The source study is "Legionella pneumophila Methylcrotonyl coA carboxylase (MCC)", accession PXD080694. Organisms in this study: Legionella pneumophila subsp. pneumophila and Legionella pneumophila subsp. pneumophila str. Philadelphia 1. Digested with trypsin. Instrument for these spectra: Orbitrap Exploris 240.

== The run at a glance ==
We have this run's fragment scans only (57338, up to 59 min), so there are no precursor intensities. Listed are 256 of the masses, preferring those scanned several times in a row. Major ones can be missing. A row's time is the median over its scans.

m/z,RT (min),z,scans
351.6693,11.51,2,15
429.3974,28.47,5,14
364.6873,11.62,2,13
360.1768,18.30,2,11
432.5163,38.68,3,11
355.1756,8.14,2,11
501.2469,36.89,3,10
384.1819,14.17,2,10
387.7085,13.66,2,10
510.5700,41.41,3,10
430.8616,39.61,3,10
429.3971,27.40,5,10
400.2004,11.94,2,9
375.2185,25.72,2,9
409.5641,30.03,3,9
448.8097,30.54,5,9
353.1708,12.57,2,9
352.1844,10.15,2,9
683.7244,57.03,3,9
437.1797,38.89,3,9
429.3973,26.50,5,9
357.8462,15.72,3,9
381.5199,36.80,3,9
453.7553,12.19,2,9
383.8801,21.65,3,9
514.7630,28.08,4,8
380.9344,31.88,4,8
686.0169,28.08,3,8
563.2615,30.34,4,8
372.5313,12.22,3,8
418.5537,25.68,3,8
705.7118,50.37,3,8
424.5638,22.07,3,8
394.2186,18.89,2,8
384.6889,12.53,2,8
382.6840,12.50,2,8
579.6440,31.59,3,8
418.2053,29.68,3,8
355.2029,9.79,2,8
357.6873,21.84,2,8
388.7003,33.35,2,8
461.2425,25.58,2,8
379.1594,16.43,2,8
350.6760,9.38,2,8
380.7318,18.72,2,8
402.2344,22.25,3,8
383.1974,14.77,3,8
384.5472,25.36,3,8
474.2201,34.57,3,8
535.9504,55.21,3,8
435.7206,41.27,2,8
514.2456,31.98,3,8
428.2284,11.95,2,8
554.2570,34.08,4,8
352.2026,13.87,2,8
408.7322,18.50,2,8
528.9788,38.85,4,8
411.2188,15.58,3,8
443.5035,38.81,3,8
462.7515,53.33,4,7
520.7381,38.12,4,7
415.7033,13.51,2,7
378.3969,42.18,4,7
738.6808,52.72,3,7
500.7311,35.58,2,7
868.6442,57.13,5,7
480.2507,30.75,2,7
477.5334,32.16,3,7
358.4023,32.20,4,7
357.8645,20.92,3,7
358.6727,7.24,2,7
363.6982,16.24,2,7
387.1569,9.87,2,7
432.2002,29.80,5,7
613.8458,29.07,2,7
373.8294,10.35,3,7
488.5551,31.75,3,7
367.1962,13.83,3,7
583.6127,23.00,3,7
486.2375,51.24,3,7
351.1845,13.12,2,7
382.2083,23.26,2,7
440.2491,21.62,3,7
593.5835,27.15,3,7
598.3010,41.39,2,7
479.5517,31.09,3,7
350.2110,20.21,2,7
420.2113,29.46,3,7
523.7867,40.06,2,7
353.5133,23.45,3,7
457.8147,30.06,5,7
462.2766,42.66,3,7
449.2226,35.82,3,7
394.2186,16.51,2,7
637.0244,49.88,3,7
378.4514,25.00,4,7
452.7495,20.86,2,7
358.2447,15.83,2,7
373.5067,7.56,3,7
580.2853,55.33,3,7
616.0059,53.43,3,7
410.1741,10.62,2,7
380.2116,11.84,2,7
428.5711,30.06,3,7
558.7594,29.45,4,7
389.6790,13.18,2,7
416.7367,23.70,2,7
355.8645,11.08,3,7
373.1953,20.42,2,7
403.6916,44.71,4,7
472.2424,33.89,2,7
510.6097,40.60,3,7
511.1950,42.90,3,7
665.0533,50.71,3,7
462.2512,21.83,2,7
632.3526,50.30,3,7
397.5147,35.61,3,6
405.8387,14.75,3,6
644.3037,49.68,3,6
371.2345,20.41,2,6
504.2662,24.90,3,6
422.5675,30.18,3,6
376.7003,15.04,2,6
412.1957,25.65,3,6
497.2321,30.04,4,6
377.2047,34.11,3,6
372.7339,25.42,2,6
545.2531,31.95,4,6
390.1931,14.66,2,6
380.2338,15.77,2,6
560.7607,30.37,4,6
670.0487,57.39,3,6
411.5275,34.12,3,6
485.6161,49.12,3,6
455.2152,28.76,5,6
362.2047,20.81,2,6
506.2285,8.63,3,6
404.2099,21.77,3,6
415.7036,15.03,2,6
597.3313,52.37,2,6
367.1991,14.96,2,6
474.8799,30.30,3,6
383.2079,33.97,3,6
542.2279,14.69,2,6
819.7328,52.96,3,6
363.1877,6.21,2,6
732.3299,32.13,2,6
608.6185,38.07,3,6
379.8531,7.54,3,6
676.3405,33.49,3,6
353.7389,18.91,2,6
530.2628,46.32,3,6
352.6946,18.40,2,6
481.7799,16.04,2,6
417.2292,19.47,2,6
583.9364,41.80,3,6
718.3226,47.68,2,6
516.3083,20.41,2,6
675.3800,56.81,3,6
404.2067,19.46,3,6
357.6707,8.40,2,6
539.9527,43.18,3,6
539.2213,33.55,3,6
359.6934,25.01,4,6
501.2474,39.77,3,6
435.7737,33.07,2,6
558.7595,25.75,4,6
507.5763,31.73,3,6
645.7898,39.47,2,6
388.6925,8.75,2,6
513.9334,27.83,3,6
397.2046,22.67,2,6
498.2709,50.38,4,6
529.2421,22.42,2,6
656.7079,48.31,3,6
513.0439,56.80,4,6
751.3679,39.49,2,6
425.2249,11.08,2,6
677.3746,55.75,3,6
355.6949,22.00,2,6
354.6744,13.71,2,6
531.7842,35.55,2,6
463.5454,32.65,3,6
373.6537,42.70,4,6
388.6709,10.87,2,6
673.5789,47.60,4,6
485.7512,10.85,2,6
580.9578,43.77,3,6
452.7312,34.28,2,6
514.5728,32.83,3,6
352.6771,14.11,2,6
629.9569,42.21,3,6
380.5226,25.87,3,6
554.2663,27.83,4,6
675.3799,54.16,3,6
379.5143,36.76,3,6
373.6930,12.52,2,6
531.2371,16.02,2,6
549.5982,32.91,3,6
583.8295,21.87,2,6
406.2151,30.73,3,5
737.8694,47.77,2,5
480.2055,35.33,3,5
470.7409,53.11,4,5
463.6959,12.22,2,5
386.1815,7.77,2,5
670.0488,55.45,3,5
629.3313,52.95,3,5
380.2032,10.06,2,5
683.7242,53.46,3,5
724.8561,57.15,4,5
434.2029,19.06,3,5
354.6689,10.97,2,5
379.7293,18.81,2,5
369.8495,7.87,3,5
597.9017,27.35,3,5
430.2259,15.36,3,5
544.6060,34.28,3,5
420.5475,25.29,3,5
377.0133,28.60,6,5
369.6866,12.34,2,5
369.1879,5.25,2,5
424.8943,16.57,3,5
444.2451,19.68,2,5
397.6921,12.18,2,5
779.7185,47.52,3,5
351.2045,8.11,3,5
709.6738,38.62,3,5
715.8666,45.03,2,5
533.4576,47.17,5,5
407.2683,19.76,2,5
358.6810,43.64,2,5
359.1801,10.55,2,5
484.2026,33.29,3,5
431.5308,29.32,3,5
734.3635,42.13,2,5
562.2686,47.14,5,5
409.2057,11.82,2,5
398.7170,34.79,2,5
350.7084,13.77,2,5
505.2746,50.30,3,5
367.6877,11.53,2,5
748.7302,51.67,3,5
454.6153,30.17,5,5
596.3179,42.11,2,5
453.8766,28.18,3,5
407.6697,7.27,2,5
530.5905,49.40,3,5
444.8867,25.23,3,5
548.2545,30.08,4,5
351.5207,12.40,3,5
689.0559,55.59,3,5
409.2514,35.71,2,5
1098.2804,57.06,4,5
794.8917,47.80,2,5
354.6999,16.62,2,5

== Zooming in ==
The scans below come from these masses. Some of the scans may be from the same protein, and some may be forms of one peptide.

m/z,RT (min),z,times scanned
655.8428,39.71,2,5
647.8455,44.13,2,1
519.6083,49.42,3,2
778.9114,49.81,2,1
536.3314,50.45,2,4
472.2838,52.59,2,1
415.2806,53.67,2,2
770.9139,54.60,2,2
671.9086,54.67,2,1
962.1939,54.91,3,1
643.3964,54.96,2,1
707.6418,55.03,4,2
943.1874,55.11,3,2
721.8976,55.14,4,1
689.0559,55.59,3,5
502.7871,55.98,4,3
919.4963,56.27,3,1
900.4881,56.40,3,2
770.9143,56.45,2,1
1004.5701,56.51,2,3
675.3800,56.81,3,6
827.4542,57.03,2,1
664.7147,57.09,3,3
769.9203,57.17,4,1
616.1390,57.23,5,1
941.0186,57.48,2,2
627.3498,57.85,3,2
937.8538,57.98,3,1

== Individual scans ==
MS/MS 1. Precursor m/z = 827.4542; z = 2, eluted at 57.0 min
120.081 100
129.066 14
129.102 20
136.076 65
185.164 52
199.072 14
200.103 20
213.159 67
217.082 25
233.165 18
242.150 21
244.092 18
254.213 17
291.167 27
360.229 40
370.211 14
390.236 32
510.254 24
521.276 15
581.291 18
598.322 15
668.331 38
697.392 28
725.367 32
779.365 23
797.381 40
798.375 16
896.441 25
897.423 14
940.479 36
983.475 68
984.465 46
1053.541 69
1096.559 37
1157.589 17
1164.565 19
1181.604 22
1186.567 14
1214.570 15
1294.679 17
Candidate peptides:
1. LVFLQNITGFMVGSK (0.99)
From: Propionyl CoA carboxylase beta subunit (lpg1827, Q5ZUH1)
Fragment matches:
120.081  imm F
129.102  y1-H2O
185.164  a2
213.159  b2
242.150  int(LQ)
291.167  y3
360.229  b3
390.236  y4
521.276  y5
725.367  y7
1053.541  y10
1164.565  y11-NH3
1181.604  y11
1294.679  y12

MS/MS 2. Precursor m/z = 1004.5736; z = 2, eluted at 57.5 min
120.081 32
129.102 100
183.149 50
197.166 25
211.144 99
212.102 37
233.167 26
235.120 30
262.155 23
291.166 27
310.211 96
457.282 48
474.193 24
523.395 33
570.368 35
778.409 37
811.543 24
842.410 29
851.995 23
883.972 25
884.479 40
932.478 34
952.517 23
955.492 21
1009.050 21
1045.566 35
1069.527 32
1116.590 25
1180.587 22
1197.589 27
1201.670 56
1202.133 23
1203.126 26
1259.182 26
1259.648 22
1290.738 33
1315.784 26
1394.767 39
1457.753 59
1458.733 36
Candidate peptides:
1. KIPLVFLQNITGFM[Oxidation]VGSK (0.90)
From: Propionyl CoA carboxylase beta subunit (lpg1827, Q5ZUH1)
Fragment matches:
120.081  imm F
129.102  y1-H2O
291.166  y3
310.211  int(PLV)
457.282  int(PLVF)
570.368  int(PLVFL)
778.409  y8-CH4SO
811.543  b7
842.410  y8
883.972  y16^2
884.479  y16^2 iso1
955.492  y9
1069.527  y10
1197.589  y11
1457.753  y13

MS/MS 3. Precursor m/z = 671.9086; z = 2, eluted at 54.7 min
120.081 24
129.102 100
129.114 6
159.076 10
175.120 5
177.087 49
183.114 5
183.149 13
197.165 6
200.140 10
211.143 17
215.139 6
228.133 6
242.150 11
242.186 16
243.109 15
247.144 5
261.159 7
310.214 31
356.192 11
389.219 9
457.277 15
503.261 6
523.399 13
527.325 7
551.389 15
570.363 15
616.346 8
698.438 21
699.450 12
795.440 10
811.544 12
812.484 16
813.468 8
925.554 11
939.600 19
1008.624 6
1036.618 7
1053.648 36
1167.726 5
Candidate peptides:
1. KIPLVFLQNITG (0.99)
From: Propionyl CoA carboxylase beta subunit (lpg1827, Q5ZUH1)
Fragment matches:
120.081  imm F
159.076  y2-H2O
177.087  y2
242.186  b2
310.214  int(PLV)
356.192  int(LQN)
389.219  int(FLQ)
457.277  int(PLVF)
503.261  int(FLQN)
523.399  a5
527.325  b9^2
551.389  b5
570.363  int(PLVFL)
811.544  b7
939.600  b8
1036.618  b9-NH3
1053.648  b9

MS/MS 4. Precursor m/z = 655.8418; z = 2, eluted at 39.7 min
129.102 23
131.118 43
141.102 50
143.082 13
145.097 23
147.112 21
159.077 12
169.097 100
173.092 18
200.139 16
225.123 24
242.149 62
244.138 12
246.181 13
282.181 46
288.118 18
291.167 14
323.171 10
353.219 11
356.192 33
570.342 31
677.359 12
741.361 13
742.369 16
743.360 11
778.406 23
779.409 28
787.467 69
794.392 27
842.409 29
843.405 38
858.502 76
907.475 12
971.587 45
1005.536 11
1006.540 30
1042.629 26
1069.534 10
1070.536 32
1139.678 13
Relative to scan 2, the neutral mass is about 697.46 Da lighter. Shared peaks include scan 2's y3, y8 and y10.
Candidate peptides:
1. LQNITGFM[Oxidation]VGSK (0.99)
From: Propionyl CoA carboxylase beta subunit (lpg1827, Q5ZUH1)
Fragment matches:
129.102  y1-H2O
147.112  y1
225.123  b2-NH3
242.149  b2
291.167  y3
356.192  b3
677.359  y7-CH4SO
741.361  y7
778.406  y8-CH4SO
842.409  y8
1005.536  y10-CH4SO
1069.534  y10

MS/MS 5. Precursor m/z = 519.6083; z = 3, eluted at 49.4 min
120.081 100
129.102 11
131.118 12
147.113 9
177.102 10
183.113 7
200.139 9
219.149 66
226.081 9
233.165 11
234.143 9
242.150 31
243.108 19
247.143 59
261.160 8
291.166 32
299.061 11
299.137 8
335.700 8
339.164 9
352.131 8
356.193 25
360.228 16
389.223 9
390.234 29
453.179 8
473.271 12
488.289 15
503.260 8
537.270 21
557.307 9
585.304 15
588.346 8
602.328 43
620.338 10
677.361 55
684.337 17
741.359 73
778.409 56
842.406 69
Compared with scan 4, this peptide measures about 246.13 Da heavier. Shared peaks include that scan's y1, y3, y7 and y8. Shifted by that mass: that scan's b2 to 488.289 (b4 here), b3 to 602.328 (b5 here).
Candidate peptides:
1. VFLQNITGFM[Oxidation]VGSK (0.99)
From: Propionyl CoA carboxylase beta subunit (lpg1827, Q5ZUH1)
Fragment matches:
120.081  imm F
129.102  y1-H2O
147.113  y1
219.149  a2
233.165  int(FL-CO)
234.143  y2
242.150  int(LQ)
243.108  int(QN)
247.143  b2
261.160  int(FL)
291.166  y3
352.131  int(GFM[Oxidation])
356.193  int(LQN)
360.228  b3
390.234  y4
453.179  int(TGFM[Oxidation])
473.271  y5-CH4SO
488.289  b4
503.260  int(FLQN)
537.270  y5
585.304  b5-NH3
602.328  b5
620.338  y6-CH4SO
677.361  y7-CH4SO
684.337  y6
741.359  y7
778.409  y8-CH4SO
842.406  y8

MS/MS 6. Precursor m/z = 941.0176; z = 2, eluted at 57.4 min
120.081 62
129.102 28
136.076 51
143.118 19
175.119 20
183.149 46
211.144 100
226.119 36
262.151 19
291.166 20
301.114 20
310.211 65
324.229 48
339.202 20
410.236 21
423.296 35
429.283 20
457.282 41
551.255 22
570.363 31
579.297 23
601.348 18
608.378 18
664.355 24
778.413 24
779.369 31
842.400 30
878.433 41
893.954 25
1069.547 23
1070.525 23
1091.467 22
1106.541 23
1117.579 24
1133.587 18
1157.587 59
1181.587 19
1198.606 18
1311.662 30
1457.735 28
Candidate peptides:
1. IPLVFLQN[Deamidated]ITGFM[Oxidation]VGSK (0.30)
2. IPLVFLQNITGFM[Oxidation]VGSK selected as M+1 (0.25)
3. IPLVFLQ[Deamidated]NITGFM[Oxidation]VGSK (0.10)
From: Propionyl CoA carboxylase beta subunit (lpg1827, Q5ZUH1), if the peptide is right
Fragment matches, assuming the first:
120.081  imm F
129.102  y1-H2O
183.149  a2
211.144  b2
291.166  y3
310.211  int(PLV)
324.229  b3
423.296  b4
457.282  int(PLVF)
570.363  b5
778.413  y8-CH4SO
842.400  y8
1070.525  y10
1311.662  y12

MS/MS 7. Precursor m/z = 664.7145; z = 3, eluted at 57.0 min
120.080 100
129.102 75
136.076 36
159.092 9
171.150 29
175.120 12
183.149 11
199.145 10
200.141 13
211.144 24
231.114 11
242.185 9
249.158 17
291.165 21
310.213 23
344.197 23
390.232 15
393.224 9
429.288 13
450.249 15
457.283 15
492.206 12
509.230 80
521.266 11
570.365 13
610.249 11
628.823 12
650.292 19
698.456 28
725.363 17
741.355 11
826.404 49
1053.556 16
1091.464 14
Against scan 1, the neutral mass is about 338.23 Da heavier. Shared peaks include scan 1's y3, y4, y5 and y7. Moved by the same mass: scan 1's b3 to 698.456 (b6 here).
Candidate peptides:
1. KIPLVFLQNITGFMVGSK (0.90)
From: Propionyl CoA carboxylase beta subunit (lpg1827, Q5ZUH1)
Fragment matches:
120.080  imm F
129.102  y1-H2O
242.185  b2
291.165  y3
310.213  int(PLV)
390.232  y4
521.266  y5
570.365  int(PLVFL)
698.456  b6
725.363  y7
826.404  y8

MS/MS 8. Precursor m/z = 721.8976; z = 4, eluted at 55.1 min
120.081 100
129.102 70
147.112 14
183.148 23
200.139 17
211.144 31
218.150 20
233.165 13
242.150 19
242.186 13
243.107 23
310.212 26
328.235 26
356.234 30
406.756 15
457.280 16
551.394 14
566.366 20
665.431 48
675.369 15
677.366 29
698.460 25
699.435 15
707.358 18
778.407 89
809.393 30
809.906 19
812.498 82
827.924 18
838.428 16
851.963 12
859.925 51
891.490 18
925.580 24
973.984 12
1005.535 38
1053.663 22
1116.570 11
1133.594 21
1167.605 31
Candidate peptides:
1. KIPLVFLQNITGFM[Oxidation]VGSK[Carbamidomethyl]YEASGIAK (0.40)
From: Propionyl CoA carboxylase beta subunit (lpg1827, Q5ZUH1), if the peptide is right
Fragment matches:
120.081  imm F
129.102  y1-H2O
147.112  y1
200.139  y2-H2O
218.150  y2
242.150  int(GIA)
242.186  b2
310.212  int(PLV)
457.280  y5-H2O
551.394  b5
675.369  y7
698.460  b6
707.358  y13^2
809.393  y15^2
827.924  y16-CH4SO^2
838.428  y8
859.925  y16^2
1005.535  y9-H2O
1053.663  b9
1167.605  y11

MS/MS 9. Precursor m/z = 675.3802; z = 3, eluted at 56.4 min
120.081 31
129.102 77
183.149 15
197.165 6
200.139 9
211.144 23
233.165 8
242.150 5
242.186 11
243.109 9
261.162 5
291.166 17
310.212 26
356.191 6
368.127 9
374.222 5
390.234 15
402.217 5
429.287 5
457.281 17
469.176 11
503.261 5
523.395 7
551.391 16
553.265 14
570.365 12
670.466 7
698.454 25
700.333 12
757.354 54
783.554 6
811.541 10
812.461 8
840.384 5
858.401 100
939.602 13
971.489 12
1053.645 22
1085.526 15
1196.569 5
Relative to scan 7, the neutral mass is about 32.00 Da heavier. The peaks in common include scan 7's b2, b6, y3 and y4. Shifted by that mass: that scan's y5 to 553.265, y7 to 757.354, y8 to 858.401.
Candidate peptides:
1. KIPLVFLQNITGFM[Dioxidation]VGSK (0.90)
From: Propionyl CoA carboxylase beta subunit (lpg1827, Q5ZUH1)
Fragment matches:
120.081  imm F
129.102  y1-H2O
183.149  int(IP-CO)
211.144  int(IP)
233.165  int(FL-CO)
242.150  int(LQ)
242.186  b2
243.109  int(QN)
261.162  int(FL)
291.166  y3
310.212  int(PLV)
356.191  int(LQN)
368.127  int(GFM[Dioxidation])
390.234  y4
457.281  int(PLVF)
469.176  int(TGFM[Dioxidation])
503.261  int(FLQN)
523.395  a5
551.391  b5
553.265  y5
570.365  int(PLVFL)
670.466  a6
698.454  b6
700.333  y6
757.354  y7
811.541  b7
840.384  y8-H2O
858.401  y8
939.602  b8
971.489  y9
1053.645  b9
1085.526  y10
1196.569  y11-NH3

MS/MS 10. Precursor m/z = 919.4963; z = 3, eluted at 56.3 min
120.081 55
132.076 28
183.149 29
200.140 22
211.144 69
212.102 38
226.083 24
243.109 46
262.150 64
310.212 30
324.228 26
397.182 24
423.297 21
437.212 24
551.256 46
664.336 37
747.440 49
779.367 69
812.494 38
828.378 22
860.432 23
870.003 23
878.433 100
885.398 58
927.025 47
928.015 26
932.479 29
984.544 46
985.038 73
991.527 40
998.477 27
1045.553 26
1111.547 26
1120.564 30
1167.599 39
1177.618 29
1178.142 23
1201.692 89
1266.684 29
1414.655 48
Candidate peptides:
1. IPLVFLQNITGFM[Oxidation]VGSK[Carbamidomethyl]YEASGIAK (0.25)
2. IPLVFLQNITGFM[Oxidation]VGSKYE[Carbamidomethyl]ASGIAK (0.05)
From: Propionyl CoA carboxylase beta subunit (lpg1827, Q5ZUH1), if the peptide is right
Fragment matches, assuming the first:
120.081  imm F
183.149  a2
200.140  y2-H2O
211.144  b2
324.228  b3
423.297  b4
1167.599  y11
1266.684  y12

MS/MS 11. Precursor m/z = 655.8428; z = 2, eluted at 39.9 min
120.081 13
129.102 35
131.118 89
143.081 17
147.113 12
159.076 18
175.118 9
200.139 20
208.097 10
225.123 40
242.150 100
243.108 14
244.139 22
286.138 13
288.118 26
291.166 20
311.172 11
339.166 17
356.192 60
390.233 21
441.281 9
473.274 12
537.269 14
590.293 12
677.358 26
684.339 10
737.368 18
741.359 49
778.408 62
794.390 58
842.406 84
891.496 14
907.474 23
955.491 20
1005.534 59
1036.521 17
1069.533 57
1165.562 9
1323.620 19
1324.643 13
The same precursor as scan 4 and at about the same time. The peaks in common include that scan's b2, b3, y1, y3, y7, y8 and y10.
Candidate peptides:
1. LQNITGFM[Oxidation]VGSK (0.99)
From: Propionyl CoA carboxylase beta subunit (lpg1827, Q5ZUH1)
Fragment matches:
120.081  imm F
129.102  y1-H2O
147.113  y1
159.076  int(TG)
225.123  b2-NH3
242.150  b2
243.108  int(QN)
291.166  y3
339.166  b3-NH3
356.192  b3
390.233  y4
473.274  y5-CH4SO
537.269  y5
590.293  y11-H2O^2
677.358  y7-CH4SO
684.339  y6
741.359  y7
778.408  y8-CH4SO
842.406  y8
891.496  y9-CH4SO
955.491  y9
1005.534  y10-CH4SO
1069.533  y10

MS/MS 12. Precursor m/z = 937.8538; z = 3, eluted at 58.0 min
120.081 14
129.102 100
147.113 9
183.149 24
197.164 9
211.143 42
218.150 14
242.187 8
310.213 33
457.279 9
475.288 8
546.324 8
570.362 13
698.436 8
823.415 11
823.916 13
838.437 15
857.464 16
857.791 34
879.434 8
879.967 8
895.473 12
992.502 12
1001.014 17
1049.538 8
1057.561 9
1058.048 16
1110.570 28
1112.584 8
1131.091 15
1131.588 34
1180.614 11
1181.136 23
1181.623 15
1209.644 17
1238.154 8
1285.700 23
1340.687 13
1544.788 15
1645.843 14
Compared with scan 7, the neutral mass is about 819.42 Da heavier. Recurring here: scan 7's b2. Moved by the same mass: that scan's y3 to 1110.570 (y11 here), y4 to 1209.644 (y12 here), y5 to 1340.687 (y13 here), y7 to 1544.788 (y15 here), y8 to 1645.843 (y16 here).
Candidate peptides:
1. KIPLVFLQNITGFMVGSKYEASGIAK (0.99)
From: Propionyl CoA carboxylase beta subunit (lpg1827, Q5ZUH1)
Fragment matches:
120.081  imm F
129.102  y1-H2O
147.113  y1
218.150  y2
242.187  b2
310.213  int(PLV)
457.279  y5-H2O
475.288  y5
546.324  y6
570.362  int(PLVFL)
823.415  y16^2
823.916  y16^2 iso1
838.437  y8
857.464  y24^3
857.791  y24^3 iso1
879.967  y17^2
992.502  y19-NH3^2
1001.014  y19^2
1057.561  y20^2
1110.570  y11
1131.091  y21^2
1131.588  y21^2 iso1
1180.614  y22^2
1209.644  y12
1285.700  y24^2
1340.687  y13
1544.788  y15
1645.843  y16

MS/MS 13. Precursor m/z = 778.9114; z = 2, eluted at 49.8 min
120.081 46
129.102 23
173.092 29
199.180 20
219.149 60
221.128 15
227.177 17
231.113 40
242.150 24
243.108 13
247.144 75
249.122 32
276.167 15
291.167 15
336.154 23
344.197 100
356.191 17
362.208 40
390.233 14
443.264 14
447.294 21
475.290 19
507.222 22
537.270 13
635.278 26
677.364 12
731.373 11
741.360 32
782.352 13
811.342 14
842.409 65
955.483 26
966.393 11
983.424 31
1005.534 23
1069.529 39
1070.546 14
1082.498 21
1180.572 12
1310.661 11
The same neutral mass as scan 5, at another charge and at about the same time. Recurring here: that scan's b2, y3, y4, y5, y7 and y8.
Candidate peptides:
1. VFLQNITGFM[Oxidation]VGSK (0.99)
From: Propionyl CoA carboxylase beta subunit (lpg1827, Q5ZUH1)
Fragment matches:
120.081  imm F
129.102  y1-H2O
219.149  a2
247.144  b2
291.167  y3
356.191  int(LQN)
390.233  y4
537.270  y5
677.364  y7-CH4SO
741.360  y7
842.409  y8
955.483  y9
1005.534  y10-CH4SO
1069.529  y10
1180.572  y11-NH3
1310.661  y12

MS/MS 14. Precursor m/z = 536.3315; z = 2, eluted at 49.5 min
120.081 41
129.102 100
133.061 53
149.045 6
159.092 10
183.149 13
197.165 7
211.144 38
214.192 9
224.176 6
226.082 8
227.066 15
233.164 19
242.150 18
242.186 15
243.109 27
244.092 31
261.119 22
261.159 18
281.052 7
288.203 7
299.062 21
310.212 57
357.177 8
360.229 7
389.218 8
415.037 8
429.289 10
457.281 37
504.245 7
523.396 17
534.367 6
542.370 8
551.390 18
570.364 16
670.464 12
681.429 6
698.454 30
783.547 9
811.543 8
Compared with scan 3, the neutral mass is about 271.15 Da lighter. Shared peaks include scan 3's b2, b5 and b7.
Candidate peptides:
1. KIPLVFLQN (0.99)
From: Propionyl CoA carboxylase beta subunit (lpg1827, Q5ZUH1)
Fragment matches:
120.081  imm F
133.061  y1
214.192  a2
224.176  b2-H2O
242.186  b2
243.109  y2-H2O
244.092  y2-NH3
261.119  y2
310.212  int(PLV)
357.177  y3-NH3
360.229  int(LVF)
389.218  int(FLQ)
457.281  int(PLVF)
504.245  y4-NH3
523.396  a5
534.367  b5-NH3
551.390  b5
570.364  int(PLVFL)
670.464  a6
681.429  b6-NH3
698.454  b6
783.547  a7
811.543  b7

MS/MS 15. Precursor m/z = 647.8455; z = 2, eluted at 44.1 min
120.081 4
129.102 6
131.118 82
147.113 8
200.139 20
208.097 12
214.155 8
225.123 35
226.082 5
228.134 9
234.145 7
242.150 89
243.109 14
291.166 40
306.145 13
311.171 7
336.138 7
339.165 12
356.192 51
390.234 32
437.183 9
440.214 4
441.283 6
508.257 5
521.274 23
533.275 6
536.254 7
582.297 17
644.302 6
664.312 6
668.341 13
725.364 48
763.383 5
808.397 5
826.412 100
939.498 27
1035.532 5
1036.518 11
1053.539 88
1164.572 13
Compared with scan 4, the neutral mass is about 15.99 Da lighter. The peaks in common include that scan's b2, b3, y1 and y3. Moved by the same mass: that scan's y7 to 725.364, y8 to 826.412, y10 to 1053.539.
Candidate peptides:
1. LQNITGFMVGSK (0.99)
From: Propionyl CoA carboxylase beta subunit (lpg1827, Q5ZUH1)
Fragment matches:
120.081  imm F
129.102  y1-H2O
147.113  y1
200.139  int(NI-CO)
214.155  a2
225.123  b2-NH3
228.134  int(NI)
234.145  y2
242.150  b2
243.109  int(QN)
291.166  y3
306.145  int(TGF)
336.138  int(GFM)
339.165  b3-NH3
356.192  b3
390.234  y4
437.183  int(TGFM)
521.274  y5
582.297  y11-H2O^2
668.341  y6
725.364  y7
808.397  y8-H2O
826.412  y8
939.498  y9
1035.532  y10-H2O
1036.518  y10-NH3
1053.539  y10
1164.572  y11-NH3

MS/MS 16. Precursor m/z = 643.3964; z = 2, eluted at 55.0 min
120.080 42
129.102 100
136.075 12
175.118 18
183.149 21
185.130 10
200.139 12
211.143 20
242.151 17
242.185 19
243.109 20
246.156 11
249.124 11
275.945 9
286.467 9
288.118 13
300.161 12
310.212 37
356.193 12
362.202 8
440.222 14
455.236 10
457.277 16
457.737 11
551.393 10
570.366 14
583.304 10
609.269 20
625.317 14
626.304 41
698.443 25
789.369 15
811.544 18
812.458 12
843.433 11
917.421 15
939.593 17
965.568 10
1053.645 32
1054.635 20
Compared with scan 3, the neutral mass is about 57.02 Da lighter. Recurring here: that scan's b2, b5, b7, b8 and b9.
Candidate peptides:
1. KIPLVFLQNIT (0.99)
From: Propionyl CoA carboxylase beta subunit (lpg1827, Q5ZUH1)
Fragment matches:
120.080  imm F
242.185  b2
551.393  b5
811.544  b7
939.593  b8
1053.645  b9

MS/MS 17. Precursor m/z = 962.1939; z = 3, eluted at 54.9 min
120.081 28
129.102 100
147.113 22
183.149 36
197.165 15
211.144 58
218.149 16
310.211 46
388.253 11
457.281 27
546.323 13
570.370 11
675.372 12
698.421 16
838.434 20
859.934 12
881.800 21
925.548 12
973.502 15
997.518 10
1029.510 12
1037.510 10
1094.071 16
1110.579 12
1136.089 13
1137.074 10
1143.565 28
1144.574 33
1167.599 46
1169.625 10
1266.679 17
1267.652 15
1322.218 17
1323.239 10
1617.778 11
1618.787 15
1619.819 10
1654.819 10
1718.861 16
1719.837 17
Relative to scan 12, the neutral mass is about 73.02 Da heavier. Recurring here: that scan's y1, y2, y6 and y8. Moved by the same mass, divided by the ion's charge: scan 12's y15 to 1617.778, y16 to 1718.861, y16^2 to 859.934, y19^2 to 1037.510, y20^2 to 1094.071.
Candidate peptides:
1. KIPLVFLQNITGFM[Oxidation]VGSK[Carbamidomethyl]YEASGIAK (0.70)
From: Propionyl CoA carboxylase beta subunit (lpg1827, Q5ZUH1), if the peptide is right
Fragment matches:
120.081  imm F
129.102  y1-H2O
147.113  y1
218.149  y2
310.211  int(PLV)
388.253  y4
457.281  y5-H2O
546.323  y6
570.370  int(PLVFL)
675.372  y7
698.421  int(PLVFLQ)
838.434  y8
859.934  y16^2
881.800  y24^3
973.502  y18^2
1037.510  y19^2
1094.071  y20^2
1110.579  y10
1167.599  y11
1266.679  y12
1322.218  y24^2
1617.778  y15
1618.787  y15 iso1
1718.861  y16

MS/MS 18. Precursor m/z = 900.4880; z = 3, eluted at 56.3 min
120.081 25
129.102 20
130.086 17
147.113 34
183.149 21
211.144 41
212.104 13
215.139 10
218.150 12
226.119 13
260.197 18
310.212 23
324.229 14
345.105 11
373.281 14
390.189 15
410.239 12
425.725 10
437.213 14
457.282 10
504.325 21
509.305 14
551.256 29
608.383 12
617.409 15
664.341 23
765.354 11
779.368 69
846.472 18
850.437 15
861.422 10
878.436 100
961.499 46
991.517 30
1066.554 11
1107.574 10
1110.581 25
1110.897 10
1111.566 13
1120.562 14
Against scan 12, this peptide measures about 112.10 Da lighter. Shared peaks include that scan's y1, y2 and y11.
Candidate peptides:
1. IPLVFLQNITGFM[Oxidation]VGSKYEASGIAK (0.60)
From: Propionyl CoA carboxylase beta subunit (lpg1827, Q5ZUH1), if the peptide is right
Fragment matches:
120.081  imm F
129.102  y1-H2O
130.086  y1-NH3
147.113  y1
183.149  a2
211.144  b2
218.150  y2
310.212  int(PLV)
324.229  b3
457.282  y5-H2O
1110.581  y11

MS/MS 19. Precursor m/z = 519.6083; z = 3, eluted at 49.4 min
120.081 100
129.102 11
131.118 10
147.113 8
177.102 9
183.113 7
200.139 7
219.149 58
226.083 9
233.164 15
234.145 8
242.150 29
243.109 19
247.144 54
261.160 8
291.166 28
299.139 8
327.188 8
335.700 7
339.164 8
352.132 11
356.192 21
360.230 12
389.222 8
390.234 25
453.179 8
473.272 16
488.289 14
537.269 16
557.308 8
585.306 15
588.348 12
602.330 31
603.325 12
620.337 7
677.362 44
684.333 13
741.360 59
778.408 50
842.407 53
Same precursor as scan 5 and at about the same time. Recurring here: that scan's y1, y2, y3, y4, y5, y6, y7 and y8.
Candidate peptides:
1. VFLQNITGFM[Oxidation]VGSK (0.99)
From: Propionyl CoA carboxylase beta subunit (lpg1827, Q5ZUH1)
Fragment matches:
120.081  imm F
129.102  y1-H2O
147.113  y1
219.149  a2
233.164  int(FL-CO)
234.145  y2
242.150  int(LQ)
243.109  int(QN)
247.144  b2
261.160  int(FL)
291.166  y3
352.132  int(GFM[Oxidation])
356.192  int(LQN)
360.230  b3
390.234  y4
453.179  int(TGFM[Oxidation])
473.272  y5-CH4SO
488.289  b4
537.269  y5
585.306  b5-NH3
602.330  b5
620.337  y6-CH4SO
677.362  y7-CH4SO
684.333  y6
741.360  y7
778.408  y8-CH4SO
842.407  y8

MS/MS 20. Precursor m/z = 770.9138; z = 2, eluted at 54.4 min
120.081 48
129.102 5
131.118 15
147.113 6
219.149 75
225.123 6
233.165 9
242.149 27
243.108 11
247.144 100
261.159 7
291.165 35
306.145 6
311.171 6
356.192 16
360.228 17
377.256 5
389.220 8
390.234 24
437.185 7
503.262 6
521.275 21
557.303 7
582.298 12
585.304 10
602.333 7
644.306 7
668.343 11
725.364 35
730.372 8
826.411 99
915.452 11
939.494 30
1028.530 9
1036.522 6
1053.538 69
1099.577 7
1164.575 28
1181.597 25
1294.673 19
Relative to scan 5, the neutral mass is about 15.99 Da lighter. Recurring here: that scan's b2, b3, b5, y1, y3 and y4. Moved by the same mass: scan 5's y5 to 521.275, y6 to 668.343, y7 to 725.364, y8 to 826.411.
Candidate peptides:
1. VFLQNITGFMVGSK (0.99)
From: Propionyl CoA carboxylase beta subunit (lpg1827, Q5ZUH1)
Fragment matches:
120.081  imm F
129.102  y1-H2O
147.113  y1
219.149  a2
233.165  int(FL-CO)
242.149  int(LQ)
243.108  int(QN)
247.144  b2
261.159  int(FL)
291.165  y3
306.145  int(TGF)
356.192  int(LQN)
360.228  b3
389.220  int(FLQ)
390.234  y4
437.185  int(TGFM)
503.262  y5-H2O
521.275  y5
582.298  y11-H2O^2
585.304  b5-NH3
602.333  b5
668.343  y6
725.364  y7
826.411  y8
939.494  y9
1053.538  y10
1164.575  y11-NH3
1181.597  y11
1294.673  y12

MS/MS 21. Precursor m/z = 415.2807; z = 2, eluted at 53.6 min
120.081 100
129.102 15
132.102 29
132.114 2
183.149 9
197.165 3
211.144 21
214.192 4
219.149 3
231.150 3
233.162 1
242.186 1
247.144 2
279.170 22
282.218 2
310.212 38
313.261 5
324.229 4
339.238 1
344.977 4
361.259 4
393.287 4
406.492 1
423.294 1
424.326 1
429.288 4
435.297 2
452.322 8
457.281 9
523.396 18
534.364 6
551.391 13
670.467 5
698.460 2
Compared with scan 14, this peptide measures about 242.10 Da lighter. The peaks in common include scan 14's b2, b5 and b6.
Candidate peptides:
1. KIPLVFL (0.98)
From: Propionyl CoA carboxylase beta subunit (lpg1827, Q5ZUH1)
Fragment matches:
120.081  imm F
132.102  y1
183.149  int(IP-CO)
211.144  int(IP)
214.192  a2
219.149  int(VF-CO)
242.186  b2
247.144  int(VF)
279.170  y2
310.212  int(PLV)
324.229  int(IPL)
339.238  b3
423.294  int(IPLV)
424.326  a4
435.297  b4-NH3
452.322  b4
457.281  int(PLVF)
523.396  a5
534.364  b5-NH3
551.391  b5
670.467  a6
698.460  b6

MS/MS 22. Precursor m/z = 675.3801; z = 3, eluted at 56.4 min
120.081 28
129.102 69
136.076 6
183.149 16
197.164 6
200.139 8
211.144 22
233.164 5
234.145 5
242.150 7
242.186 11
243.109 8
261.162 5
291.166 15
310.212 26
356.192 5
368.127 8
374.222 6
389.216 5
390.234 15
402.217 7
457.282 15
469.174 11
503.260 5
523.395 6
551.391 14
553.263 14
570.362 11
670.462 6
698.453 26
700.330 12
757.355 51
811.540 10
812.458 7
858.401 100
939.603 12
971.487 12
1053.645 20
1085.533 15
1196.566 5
The same precursor as scan 9 and at about the same time. Recurring here: scan 9's y3, y4, y5, y6, y7, y8, y9 and y10.
Candidate peptides:
1. KIPLVFLQNITGFM[Dioxidation]VGSK (0.90)
From: Propionyl CoA carboxylase beta subunit (lpg1827, Q5ZUH1)
Fragment matches:
120.081  imm F
129.102  y1-H2O
183.149  int(IP-CO)
211.144  int(IP)
233.164  int(FL-CO)
234.145  y2
242.150  int(LQ)
242.186  b2
243.109  int(QN)
261.162  int(FL)
291.166  y3
310.212  int(PLV)
356.192  int(LQN)
368.127  int(GFM[Dioxidation])
389.216  int(FLQ)
390.234  y4
457.282  int(PLVF)
469.174  int(TGFM[Dioxidation])
503.260  int(FLQN)
523.395  a5
551.391  b5
553.263  y5
570.362  int(PLVFL)
670.462  a6
698.453  b6
700.330  y6
757.355  y7
811.540  b7
858.401  y8
939.603  b8
971.487  y9
1053.645  b9
1085.533  y10
1196.566  y11-NH3

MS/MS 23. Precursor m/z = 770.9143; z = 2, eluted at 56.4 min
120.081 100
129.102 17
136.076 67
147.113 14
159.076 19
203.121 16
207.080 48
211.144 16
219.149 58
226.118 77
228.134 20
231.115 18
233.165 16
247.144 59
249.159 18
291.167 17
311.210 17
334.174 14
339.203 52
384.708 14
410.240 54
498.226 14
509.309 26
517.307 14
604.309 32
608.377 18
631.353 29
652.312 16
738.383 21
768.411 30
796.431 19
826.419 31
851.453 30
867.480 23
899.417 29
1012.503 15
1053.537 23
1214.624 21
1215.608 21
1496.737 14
The same precursor as scan 20, but 2 min later. Recurring here: scan 20's b2, y1, y3, y8 and y10.
Candidate peptides:
1. VFLQNITGFMVGSK (0.70)
From: Propionyl CoA carboxylase beta subunit (lpg1827, Q5ZUH1), if the peptide is right
Fragment matches:
120.081  imm F
129.102  y1-H2O
147.113  y1
219.149  a2
247.144  b2
291.167  y3
826.419  y8
1053.537  y10

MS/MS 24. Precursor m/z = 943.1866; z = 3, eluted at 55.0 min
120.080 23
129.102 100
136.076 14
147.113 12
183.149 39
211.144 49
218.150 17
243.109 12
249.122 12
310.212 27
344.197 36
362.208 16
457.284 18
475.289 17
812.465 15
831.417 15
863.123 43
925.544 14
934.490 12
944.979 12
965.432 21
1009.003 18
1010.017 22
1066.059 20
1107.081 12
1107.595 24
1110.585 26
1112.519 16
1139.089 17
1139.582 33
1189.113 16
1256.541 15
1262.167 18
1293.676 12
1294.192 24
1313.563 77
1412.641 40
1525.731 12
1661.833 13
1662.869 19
Against scan 12, this peptide measures about 16.00 Da heavier. The peaks in common include scan 12's y1, y2, y5 and y11. Shifted by that mass, divided by the ion's charge: that scan's y16 to 1661.833, y16^2 to 831.417, y19^2 to 1009.003, y21^2 to 1139.089, y24^2 to 1293.676.
Candidate peptides:
1. KIPLVFLQNITGFM[Oxidation]VGSKYEASGIAK (0.90)
From: Propionyl CoA carboxylase beta subunit (lpg1827, Q5ZUH1)
Fragment matches:
120.080  imm F
129.102  y1-H2O
136.076  imm Y
147.113  y1
218.150  y2
310.212  int(PLV)
457.284  y5-H2O
475.289  y5
831.417  y16^2
944.979  y18^2
1009.003  y19^2
1107.081  y21-CH4SO^2
1110.585  y11
1139.089  y21^2
1139.582  y21^2 iso1
1293.676  y24^2
1661.833  y16

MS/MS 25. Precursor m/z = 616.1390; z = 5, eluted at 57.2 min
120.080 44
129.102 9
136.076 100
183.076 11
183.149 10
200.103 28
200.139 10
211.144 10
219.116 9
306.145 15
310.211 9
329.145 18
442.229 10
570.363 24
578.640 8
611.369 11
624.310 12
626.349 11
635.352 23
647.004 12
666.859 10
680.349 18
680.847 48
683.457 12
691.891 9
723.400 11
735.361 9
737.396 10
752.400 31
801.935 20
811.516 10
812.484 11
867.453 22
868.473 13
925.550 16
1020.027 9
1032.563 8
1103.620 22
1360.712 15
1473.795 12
Candidate peptides:
1. IPLVFLQNITGFMVGSKYEASGIAKHGAK (0.90)
From: Propionyl CoA carboxylase beta subunit (lpg1827, Q5ZUH1)
Fragment matches:
120.080  imm F
129.102  y1-H2O
136.076  imm Y
183.149  a2
200.139  y2-H2O
211.144  b2
306.145  int(TGF)
310.211  int(PLV)
570.363  b5
578.640  y17^3
611.369  y6
680.349  y20^3
683.457  b6
752.400  y15^2
801.935  y16^2
811.516  b7
867.453  y17^2
925.550  b8
1020.027  y20^2
1473.795  y28-NH3^2

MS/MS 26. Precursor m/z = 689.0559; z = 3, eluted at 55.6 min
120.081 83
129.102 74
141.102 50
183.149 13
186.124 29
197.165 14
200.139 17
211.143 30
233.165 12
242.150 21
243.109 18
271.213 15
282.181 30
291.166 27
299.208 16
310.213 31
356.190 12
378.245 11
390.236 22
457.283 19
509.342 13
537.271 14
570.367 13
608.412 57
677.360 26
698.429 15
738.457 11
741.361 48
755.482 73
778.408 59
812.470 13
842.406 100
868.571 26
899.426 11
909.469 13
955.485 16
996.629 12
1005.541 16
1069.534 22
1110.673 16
Against scan 2, this peptide measures about 57.01 Da heavier. Recurring here: that scan's y3, y8, y9 and y10. Shifted by that mass: scan 2's b7 to 868.571.
Candidate peptides:
1. K[Carbamidomethyl]IPLVFLQNITGFM[Oxidation]VGSK (0.65)
2. [Carbamidomethyl]-KIPLVFLQNITGFM[Oxidation]VGSK (0.25)
From: Propionyl CoA carboxylase beta subunit (lpg1827, Q5ZUH1)
Fragment matches, assuming the first:
120.081  imm F
129.102  y1-H2O
141.102  b2-H2O^2
183.149  int(IP-CO)
211.143  int(IP)
242.150  int(LQ)
243.109  int(QN)
271.213  a2
282.181  b2-NH3
291.166  y3
299.208  b2
310.213  int(PLV)
356.190  int(LQN)
378.245  b6^2
390.236  y4
457.283  int(PLVF)
509.342  b4
537.271  y5
570.367  int(PLVFL)
608.412  b5
677.360  y7-CH4SO
738.457  b6-NH3
741.361  y7
755.482  b6
778.408  y8-CH4SO
842.406  y8
868.571  b7
955.485  y9
996.629  b8
1005.541  y10-CH4SO
1069.534  y10
1110.673  b9

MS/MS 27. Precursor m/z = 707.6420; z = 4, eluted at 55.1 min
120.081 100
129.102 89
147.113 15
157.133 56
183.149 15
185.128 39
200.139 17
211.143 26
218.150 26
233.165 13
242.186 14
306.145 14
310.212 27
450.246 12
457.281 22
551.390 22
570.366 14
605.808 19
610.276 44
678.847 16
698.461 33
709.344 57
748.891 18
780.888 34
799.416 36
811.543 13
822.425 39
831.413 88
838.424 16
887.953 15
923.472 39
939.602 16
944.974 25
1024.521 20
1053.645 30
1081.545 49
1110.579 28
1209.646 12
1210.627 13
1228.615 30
The same neutral mass as scan 24, in a different charge state and at about the same time. Shared peaks include that scan's y1, y2, y11, y16^2 and y18^2.
Candidate peptides:
1. KIPLVFLQNITGFM[Oxidation]VGSKYEASGIAK (0.99)
From: Propionyl CoA carboxylase beta subunit (lpg1827, Q5ZUH1)
Fragment matches:
120.081  imm F
129.102  y1-H2O
147.113  y1
183.149  int(IP-CO)
200.139  y2-H2O
211.143  int(IP)
218.150  y2
242.186  b2
306.145  int(TGF)
310.212  int(PLV)
457.281  y5-H2O
551.390  b5
570.366  int(PLVFL)
678.847  y13^2
698.461  b6
748.891  y15-CH4SO^2
780.888  y15^2
799.416  y16-CH4SO^2
811.543  b7
831.413  y16^2
838.424  y8
887.953  y17^2
939.602  b8
944.974  y18^2
1053.645  b9
1110.579  y11
1209.646  y12
Another precursor seems to contribute: ALFGTTLVC[Carbamidomethyl]GFAR [z=2] - b2 185.128, y4 450.246, y5 610.276, y6 709.344, y7 822.425, y8 923.472, y9 1024.521, y10 1081.545, y11 1228.615

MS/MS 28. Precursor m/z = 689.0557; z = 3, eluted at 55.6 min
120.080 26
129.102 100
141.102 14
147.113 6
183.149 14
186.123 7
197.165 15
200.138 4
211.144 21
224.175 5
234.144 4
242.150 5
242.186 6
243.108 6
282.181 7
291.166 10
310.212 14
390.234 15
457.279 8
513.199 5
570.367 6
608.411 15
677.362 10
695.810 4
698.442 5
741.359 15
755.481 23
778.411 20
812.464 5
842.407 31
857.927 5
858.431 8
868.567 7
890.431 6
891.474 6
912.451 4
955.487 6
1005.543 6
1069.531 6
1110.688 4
Candidate peptides:
1. [Carbamidomethyl]-KIPLVFLQNITGFM[Oxidation]VGSK (0.35)
2. K[Carbamidomethyl]IPLVFLQNITGFM[Oxidation]VGSK (0.20)
From: Propionyl CoA carboxylase beta subunit (lpg1827, Q5ZUH1), if the peptide is right
Fragment matches, assuming the first:
120.080  imm F
129.102  y1-H2O
141.102  b2-H2O^2
147.113  y1
183.149  int(IP-CO)
186.123  b1
211.144  int(IP)
234.144  y2
242.150  int(LQ)
243.108  int(QN)
282.181  b2-NH3
291.166  y3
310.212  int(PLV)
390.234  y4
457.279  int(PLVF)
570.367  int(PLVFL)
608.411  b5
677.362  y7-CH4SO
741.359  y7
755.481  b6
778.411  y8-CH4SO
842.407  y8
868.567  b7
955.487  y9
1069.531  y10

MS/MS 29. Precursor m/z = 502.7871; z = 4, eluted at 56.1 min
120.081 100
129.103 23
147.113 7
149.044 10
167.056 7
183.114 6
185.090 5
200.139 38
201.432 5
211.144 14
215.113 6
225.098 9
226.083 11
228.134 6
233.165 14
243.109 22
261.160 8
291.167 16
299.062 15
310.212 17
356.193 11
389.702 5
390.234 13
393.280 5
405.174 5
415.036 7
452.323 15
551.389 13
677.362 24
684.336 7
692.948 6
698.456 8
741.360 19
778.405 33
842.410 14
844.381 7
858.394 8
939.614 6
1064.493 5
Against scan 7, the neutral mass is about 16.00 Da heavier. Shared peaks include scan 7's b6, y3 and y4. Shifted by that mass: that scan's y7 to 741.360, y8 to 842.410.
Candidate peptides:
1. KIPLVFLQNITGFM[Oxidation]VGSK (0.99)
From: Propionyl CoA carboxylase beta subunit (lpg1827, Q5ZUH1)
Fragment matches:
120.081  imm F
129.103  y1-H2O
147.113  y1
291.167  y3
310.212  int(PLV)
356.193  int(LQN)
390.234  y4
452.323  b4
551.389  b5
677.362  y7-CH4SO
684.336  y6
698.456  b6
741.360  y7
778.405  y8-CH4SO
842.410  y8
939.614  b8

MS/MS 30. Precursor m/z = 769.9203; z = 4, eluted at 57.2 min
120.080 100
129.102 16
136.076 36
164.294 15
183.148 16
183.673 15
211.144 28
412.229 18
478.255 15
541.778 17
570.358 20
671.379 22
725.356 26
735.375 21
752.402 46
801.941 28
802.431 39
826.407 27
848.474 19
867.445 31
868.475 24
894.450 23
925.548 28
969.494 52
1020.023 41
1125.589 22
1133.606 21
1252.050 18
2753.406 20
The same neutral mass as scan 25, at another charge and at about the same time. Shared peaks include scan 25's b2, b5, b8, y15^2, y16^2, y17^2 and y20^2.
Candidate peptides:
1. IPLVFLQNITGFMVGSKYEASGIAKHGAK (0.90)
From: Propionyl CoA carboxylase beta subunit (lpg1827, Q5ZUH1)
Fragment matches:
120.080  imm F
129.102  y1-H2O
136.076  imm Y
183.148  a2
211.144  b2
412.229  y4
570.358  b5
671.379  y13-H2O^2
752.402  y15^2
801.941  y16^2
867.445  y17^2
925.548  b8
969.494  y19^2
1020.023  y20^2
1133.606  y22^2
2753.406  y26

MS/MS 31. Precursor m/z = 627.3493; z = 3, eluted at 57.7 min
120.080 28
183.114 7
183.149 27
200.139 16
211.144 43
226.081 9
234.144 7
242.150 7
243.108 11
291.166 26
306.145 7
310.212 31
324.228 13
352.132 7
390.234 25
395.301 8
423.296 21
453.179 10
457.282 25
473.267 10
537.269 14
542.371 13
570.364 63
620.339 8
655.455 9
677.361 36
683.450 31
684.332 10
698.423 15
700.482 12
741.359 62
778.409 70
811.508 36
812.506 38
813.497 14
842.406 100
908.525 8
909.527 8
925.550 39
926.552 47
Against scan 29, this peptide measures about 128.09 Da lighter. Recurring here: scan 29's y3, y4, y6, y7 and y8. Moved by the same mass: that scan's b4 to 324.228 (b3 here), b5 to 423.296 (b4 here), b6 to 570.364 (b5 here), b8 to 811.508 (b7 here).
Candidate peptides:
1. IPLVFLQNITGFM[Oxidation]VGSK (0.98)
From: Propionyl CoA carboxylase beta subunit (lpg1827, Q5ZUH1)
Fragment matches:
120.080  imm F
183.149  a2
211.144  b2
234.144  y2
242.150  int(LQ)
243.108  int(QN)
291.166  y3
306.145  int(TGF)
310.212  int(PLV)
324.228  b3
352.132  int(GFM[Oxidation])
390.234  y4
395.301  a4
423.296  b4
453.179  int(TGFM[Oxidation])
457.282  int(PLVF)
537.269  y5
542.371  a5
570.364  b5
620.339  y6-CH4SO
655.455  a6
677.361  y7-CH4SO
683.450  b6
684.332  y6
698.423  int(PLVFLQ)
741.359  y7
778.409  y8-CH4SO
811.508  b7
842.406  y8
908.525  b8-NH3
909.527  b8-NH3 iso1
925.550  b8

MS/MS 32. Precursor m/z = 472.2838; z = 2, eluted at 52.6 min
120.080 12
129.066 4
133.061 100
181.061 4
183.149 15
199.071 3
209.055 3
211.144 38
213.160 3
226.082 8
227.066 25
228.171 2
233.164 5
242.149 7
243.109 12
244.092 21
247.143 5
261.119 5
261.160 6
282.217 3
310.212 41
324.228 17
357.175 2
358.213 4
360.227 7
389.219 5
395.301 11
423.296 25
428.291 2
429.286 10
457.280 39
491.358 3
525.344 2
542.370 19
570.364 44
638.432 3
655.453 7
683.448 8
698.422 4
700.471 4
Against scan 14, this peptide measures about 128.10 Da lighter. Shared peaks include scan 14's y1 and y2. Moved by the same mass: that scan's b5 to 423.296 (b4 here), b6 to 570.364 (b5 here), b7 to 683.448 (b6 here).
Candidate peptides:
1. IPLVFLQN (0.99)
From: Propionyl CoA carboxylase beta subunit (lpg1827, Q5ZUH1)
Fragment matches:
120.080  imm F
133.061  y1
183.149  a2
211.144  b2
213.160  int(LV)
233.164  int(FL-CO)
242.149  int(LQ)
243.109  y2-H2O
244.092  y2-NH3
247.143  int(VF)
261.119  y2
261.160  int(FL)
310.212  int(PLV)
324.228  b3
357.175  y3-NH3
360.227  int(LVF)
389.219  int(FLQ)
395.301  a4
423.296  b4
457.280  int(PLVF)
542.370  a5
570.364  b5
655.453  a6
683.448  b6
698.422  int(PLVFLQ)

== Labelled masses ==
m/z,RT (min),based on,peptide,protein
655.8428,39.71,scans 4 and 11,LQNITGFM[Oxidation]VGSK,Propionyl CoA carboxylase beta subunit (Q5ZUH1)
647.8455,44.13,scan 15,LQNITGFMVGSK,Propionyl CoA carboxylase beta subunit (Q5ZUH1)
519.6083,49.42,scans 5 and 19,VFLQNITGFM[Oxidation]VGSK,Propionyl CoA carboxylase beta subunit (Q5ZUH1)
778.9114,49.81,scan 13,VFLQNITGFM[Oxidation]VGSK,Propionyl CoA carboxylase beta subunit (Q5ZUH1)
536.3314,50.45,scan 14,KIPLVFLQN,Propionyl CoA carboxylase beta subunit (Q5ZUH1)
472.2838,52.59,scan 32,IPLVFLQN,Propionyl CoA carboxylase beta subunit (Q5ZUH1)
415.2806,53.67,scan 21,KIPLVFL,Propionyl CoA carboxylase beta subunit (Q5ZUH1)
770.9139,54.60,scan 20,VFLQNITGFMVGSK,Propionyl CoA carboxylase beta subunit (Q5ZUH1)
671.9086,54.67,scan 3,KIPLVFLQNITG,Propionyl CoA carboxylase beta subunit (Q5ZUH1)
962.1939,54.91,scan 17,KIPLVFLQNITGFM[Oxidation]VGSK[Carbamidomethyl]YEASGIAK (uncertain),"Propionyl CoA carboxylase beta subunit (Q5ZUH1), if the peptide is right"
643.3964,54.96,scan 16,KIPLVFLQNIT,Propionyl CoA carboxylase beta subunit (Q5ZUH1)
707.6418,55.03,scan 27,KIPLVFLQNITGFM[Oxidation]VGSKYEASGIAK,Propionyl CoA carboxylase beta subunit (Q5ZUH1)
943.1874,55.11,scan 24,KIPLVFLQNITGFM[Oxidation]VGSKYEASGIAK,Propionyl CoA carboxylase beta subunit (Q5ZUH1)
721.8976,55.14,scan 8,KIPLVFLQNITGFM[Oxidation]VGSK[Carbamidomethyl]YEASGIAK (only a guess),"Propionyl CoA carboxylase beta subunit (Q5ZUH1), if the peptide is right"
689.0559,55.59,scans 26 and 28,K[Carbamidomethyl]IPLVFLQNITGFM[Oxidation]VGSK (site uncertain),Propionyl CoA carboxylase beta subunit (Q5ZUH1)
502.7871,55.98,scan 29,KIPLVFLQNITGFM[Oxidation]VGSK,Propionyl CoA carboxylase beta subunit (Q5ZUH1)
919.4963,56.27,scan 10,IPLVFLQNITGFM[Oxidation]VGSK[Carbamidomethyl]YEASGIAK (only a guess),"Propionyl CoA carboxylase beta subunit (Q5ZUH1), if the peptide is right"
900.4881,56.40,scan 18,IPLVFLQNITGFM[Oxidation]VGSKYEASGIAK (uncertain),"Propionyl CoA carboxylase beta subunit (Q5ZUH1), if the peptide is right"
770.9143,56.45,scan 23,VFLQNITGFMVGSK (uncertain),"Propionyl CoA carboxylase beta subunit (Q5ZUH1), if the peptide is right"
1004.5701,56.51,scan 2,KIPLVFLQNITGFM[Oxidation]VGSK,Propionyl CoA carboxylase beta subunit (Q5ZUH1)
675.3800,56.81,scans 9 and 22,KIPLVFLQNITGFM[Dioxidation]VGSK,Propionyl CoA carboxylase beta subunit (Q5ZUH1)
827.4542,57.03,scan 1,LVFLQNITGFMVGSK,Propionyl CoA carboxylase beta subunit (Q5ZUH1)
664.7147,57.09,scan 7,KIPLVFLQNITGFMVGSK,Propionyl CoA carboxylase beta subunit (Q5ZUH1)
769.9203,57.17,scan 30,IPLVFLQNITGFMVGSKYEASGIAKHGAK,Propionyl CoA carboxylase beta subunit (Q5ZUH1)
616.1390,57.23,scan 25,IPLVFLQNITGFMVGSKYEASGIAKHGAK,Propionyl CoA carboxylase beta subunit (Q5ZUH1)
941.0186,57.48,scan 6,IPLVFLQN[Deamidated]ITGFM[Oxidation]VGSK (only a guess),"Propionyl CoA carboxylase beta subunit (Q5ZUH1), if the peptide is right"
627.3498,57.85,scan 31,IPLVFLQNITGFM[Oxidation]VGSK,Propionyl CoA carboxylase beta subunit (Q5ZUH1)
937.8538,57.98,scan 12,KIPLVFLQNITGFMVGSKYEASGIAK,Propionyl CoA carboxylase beta subunit (Q5ZUH1)

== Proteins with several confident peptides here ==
- Scans 1, 2, 3, 4, 5, 7, 9, 11, 12, 13, 14, 15, 16, 19, 20, 21, 22, 24, 25, 26, 27, 29, 30, 31 and 32: 12 peptides of Propionyl CoA carboxylase beta subunit (lpg1827, Q5ZUH1). These scans cover residues 367-396 of its 535 residues. Scans 6, 8, 10, 17, 18, 23 and 28 may belong here too.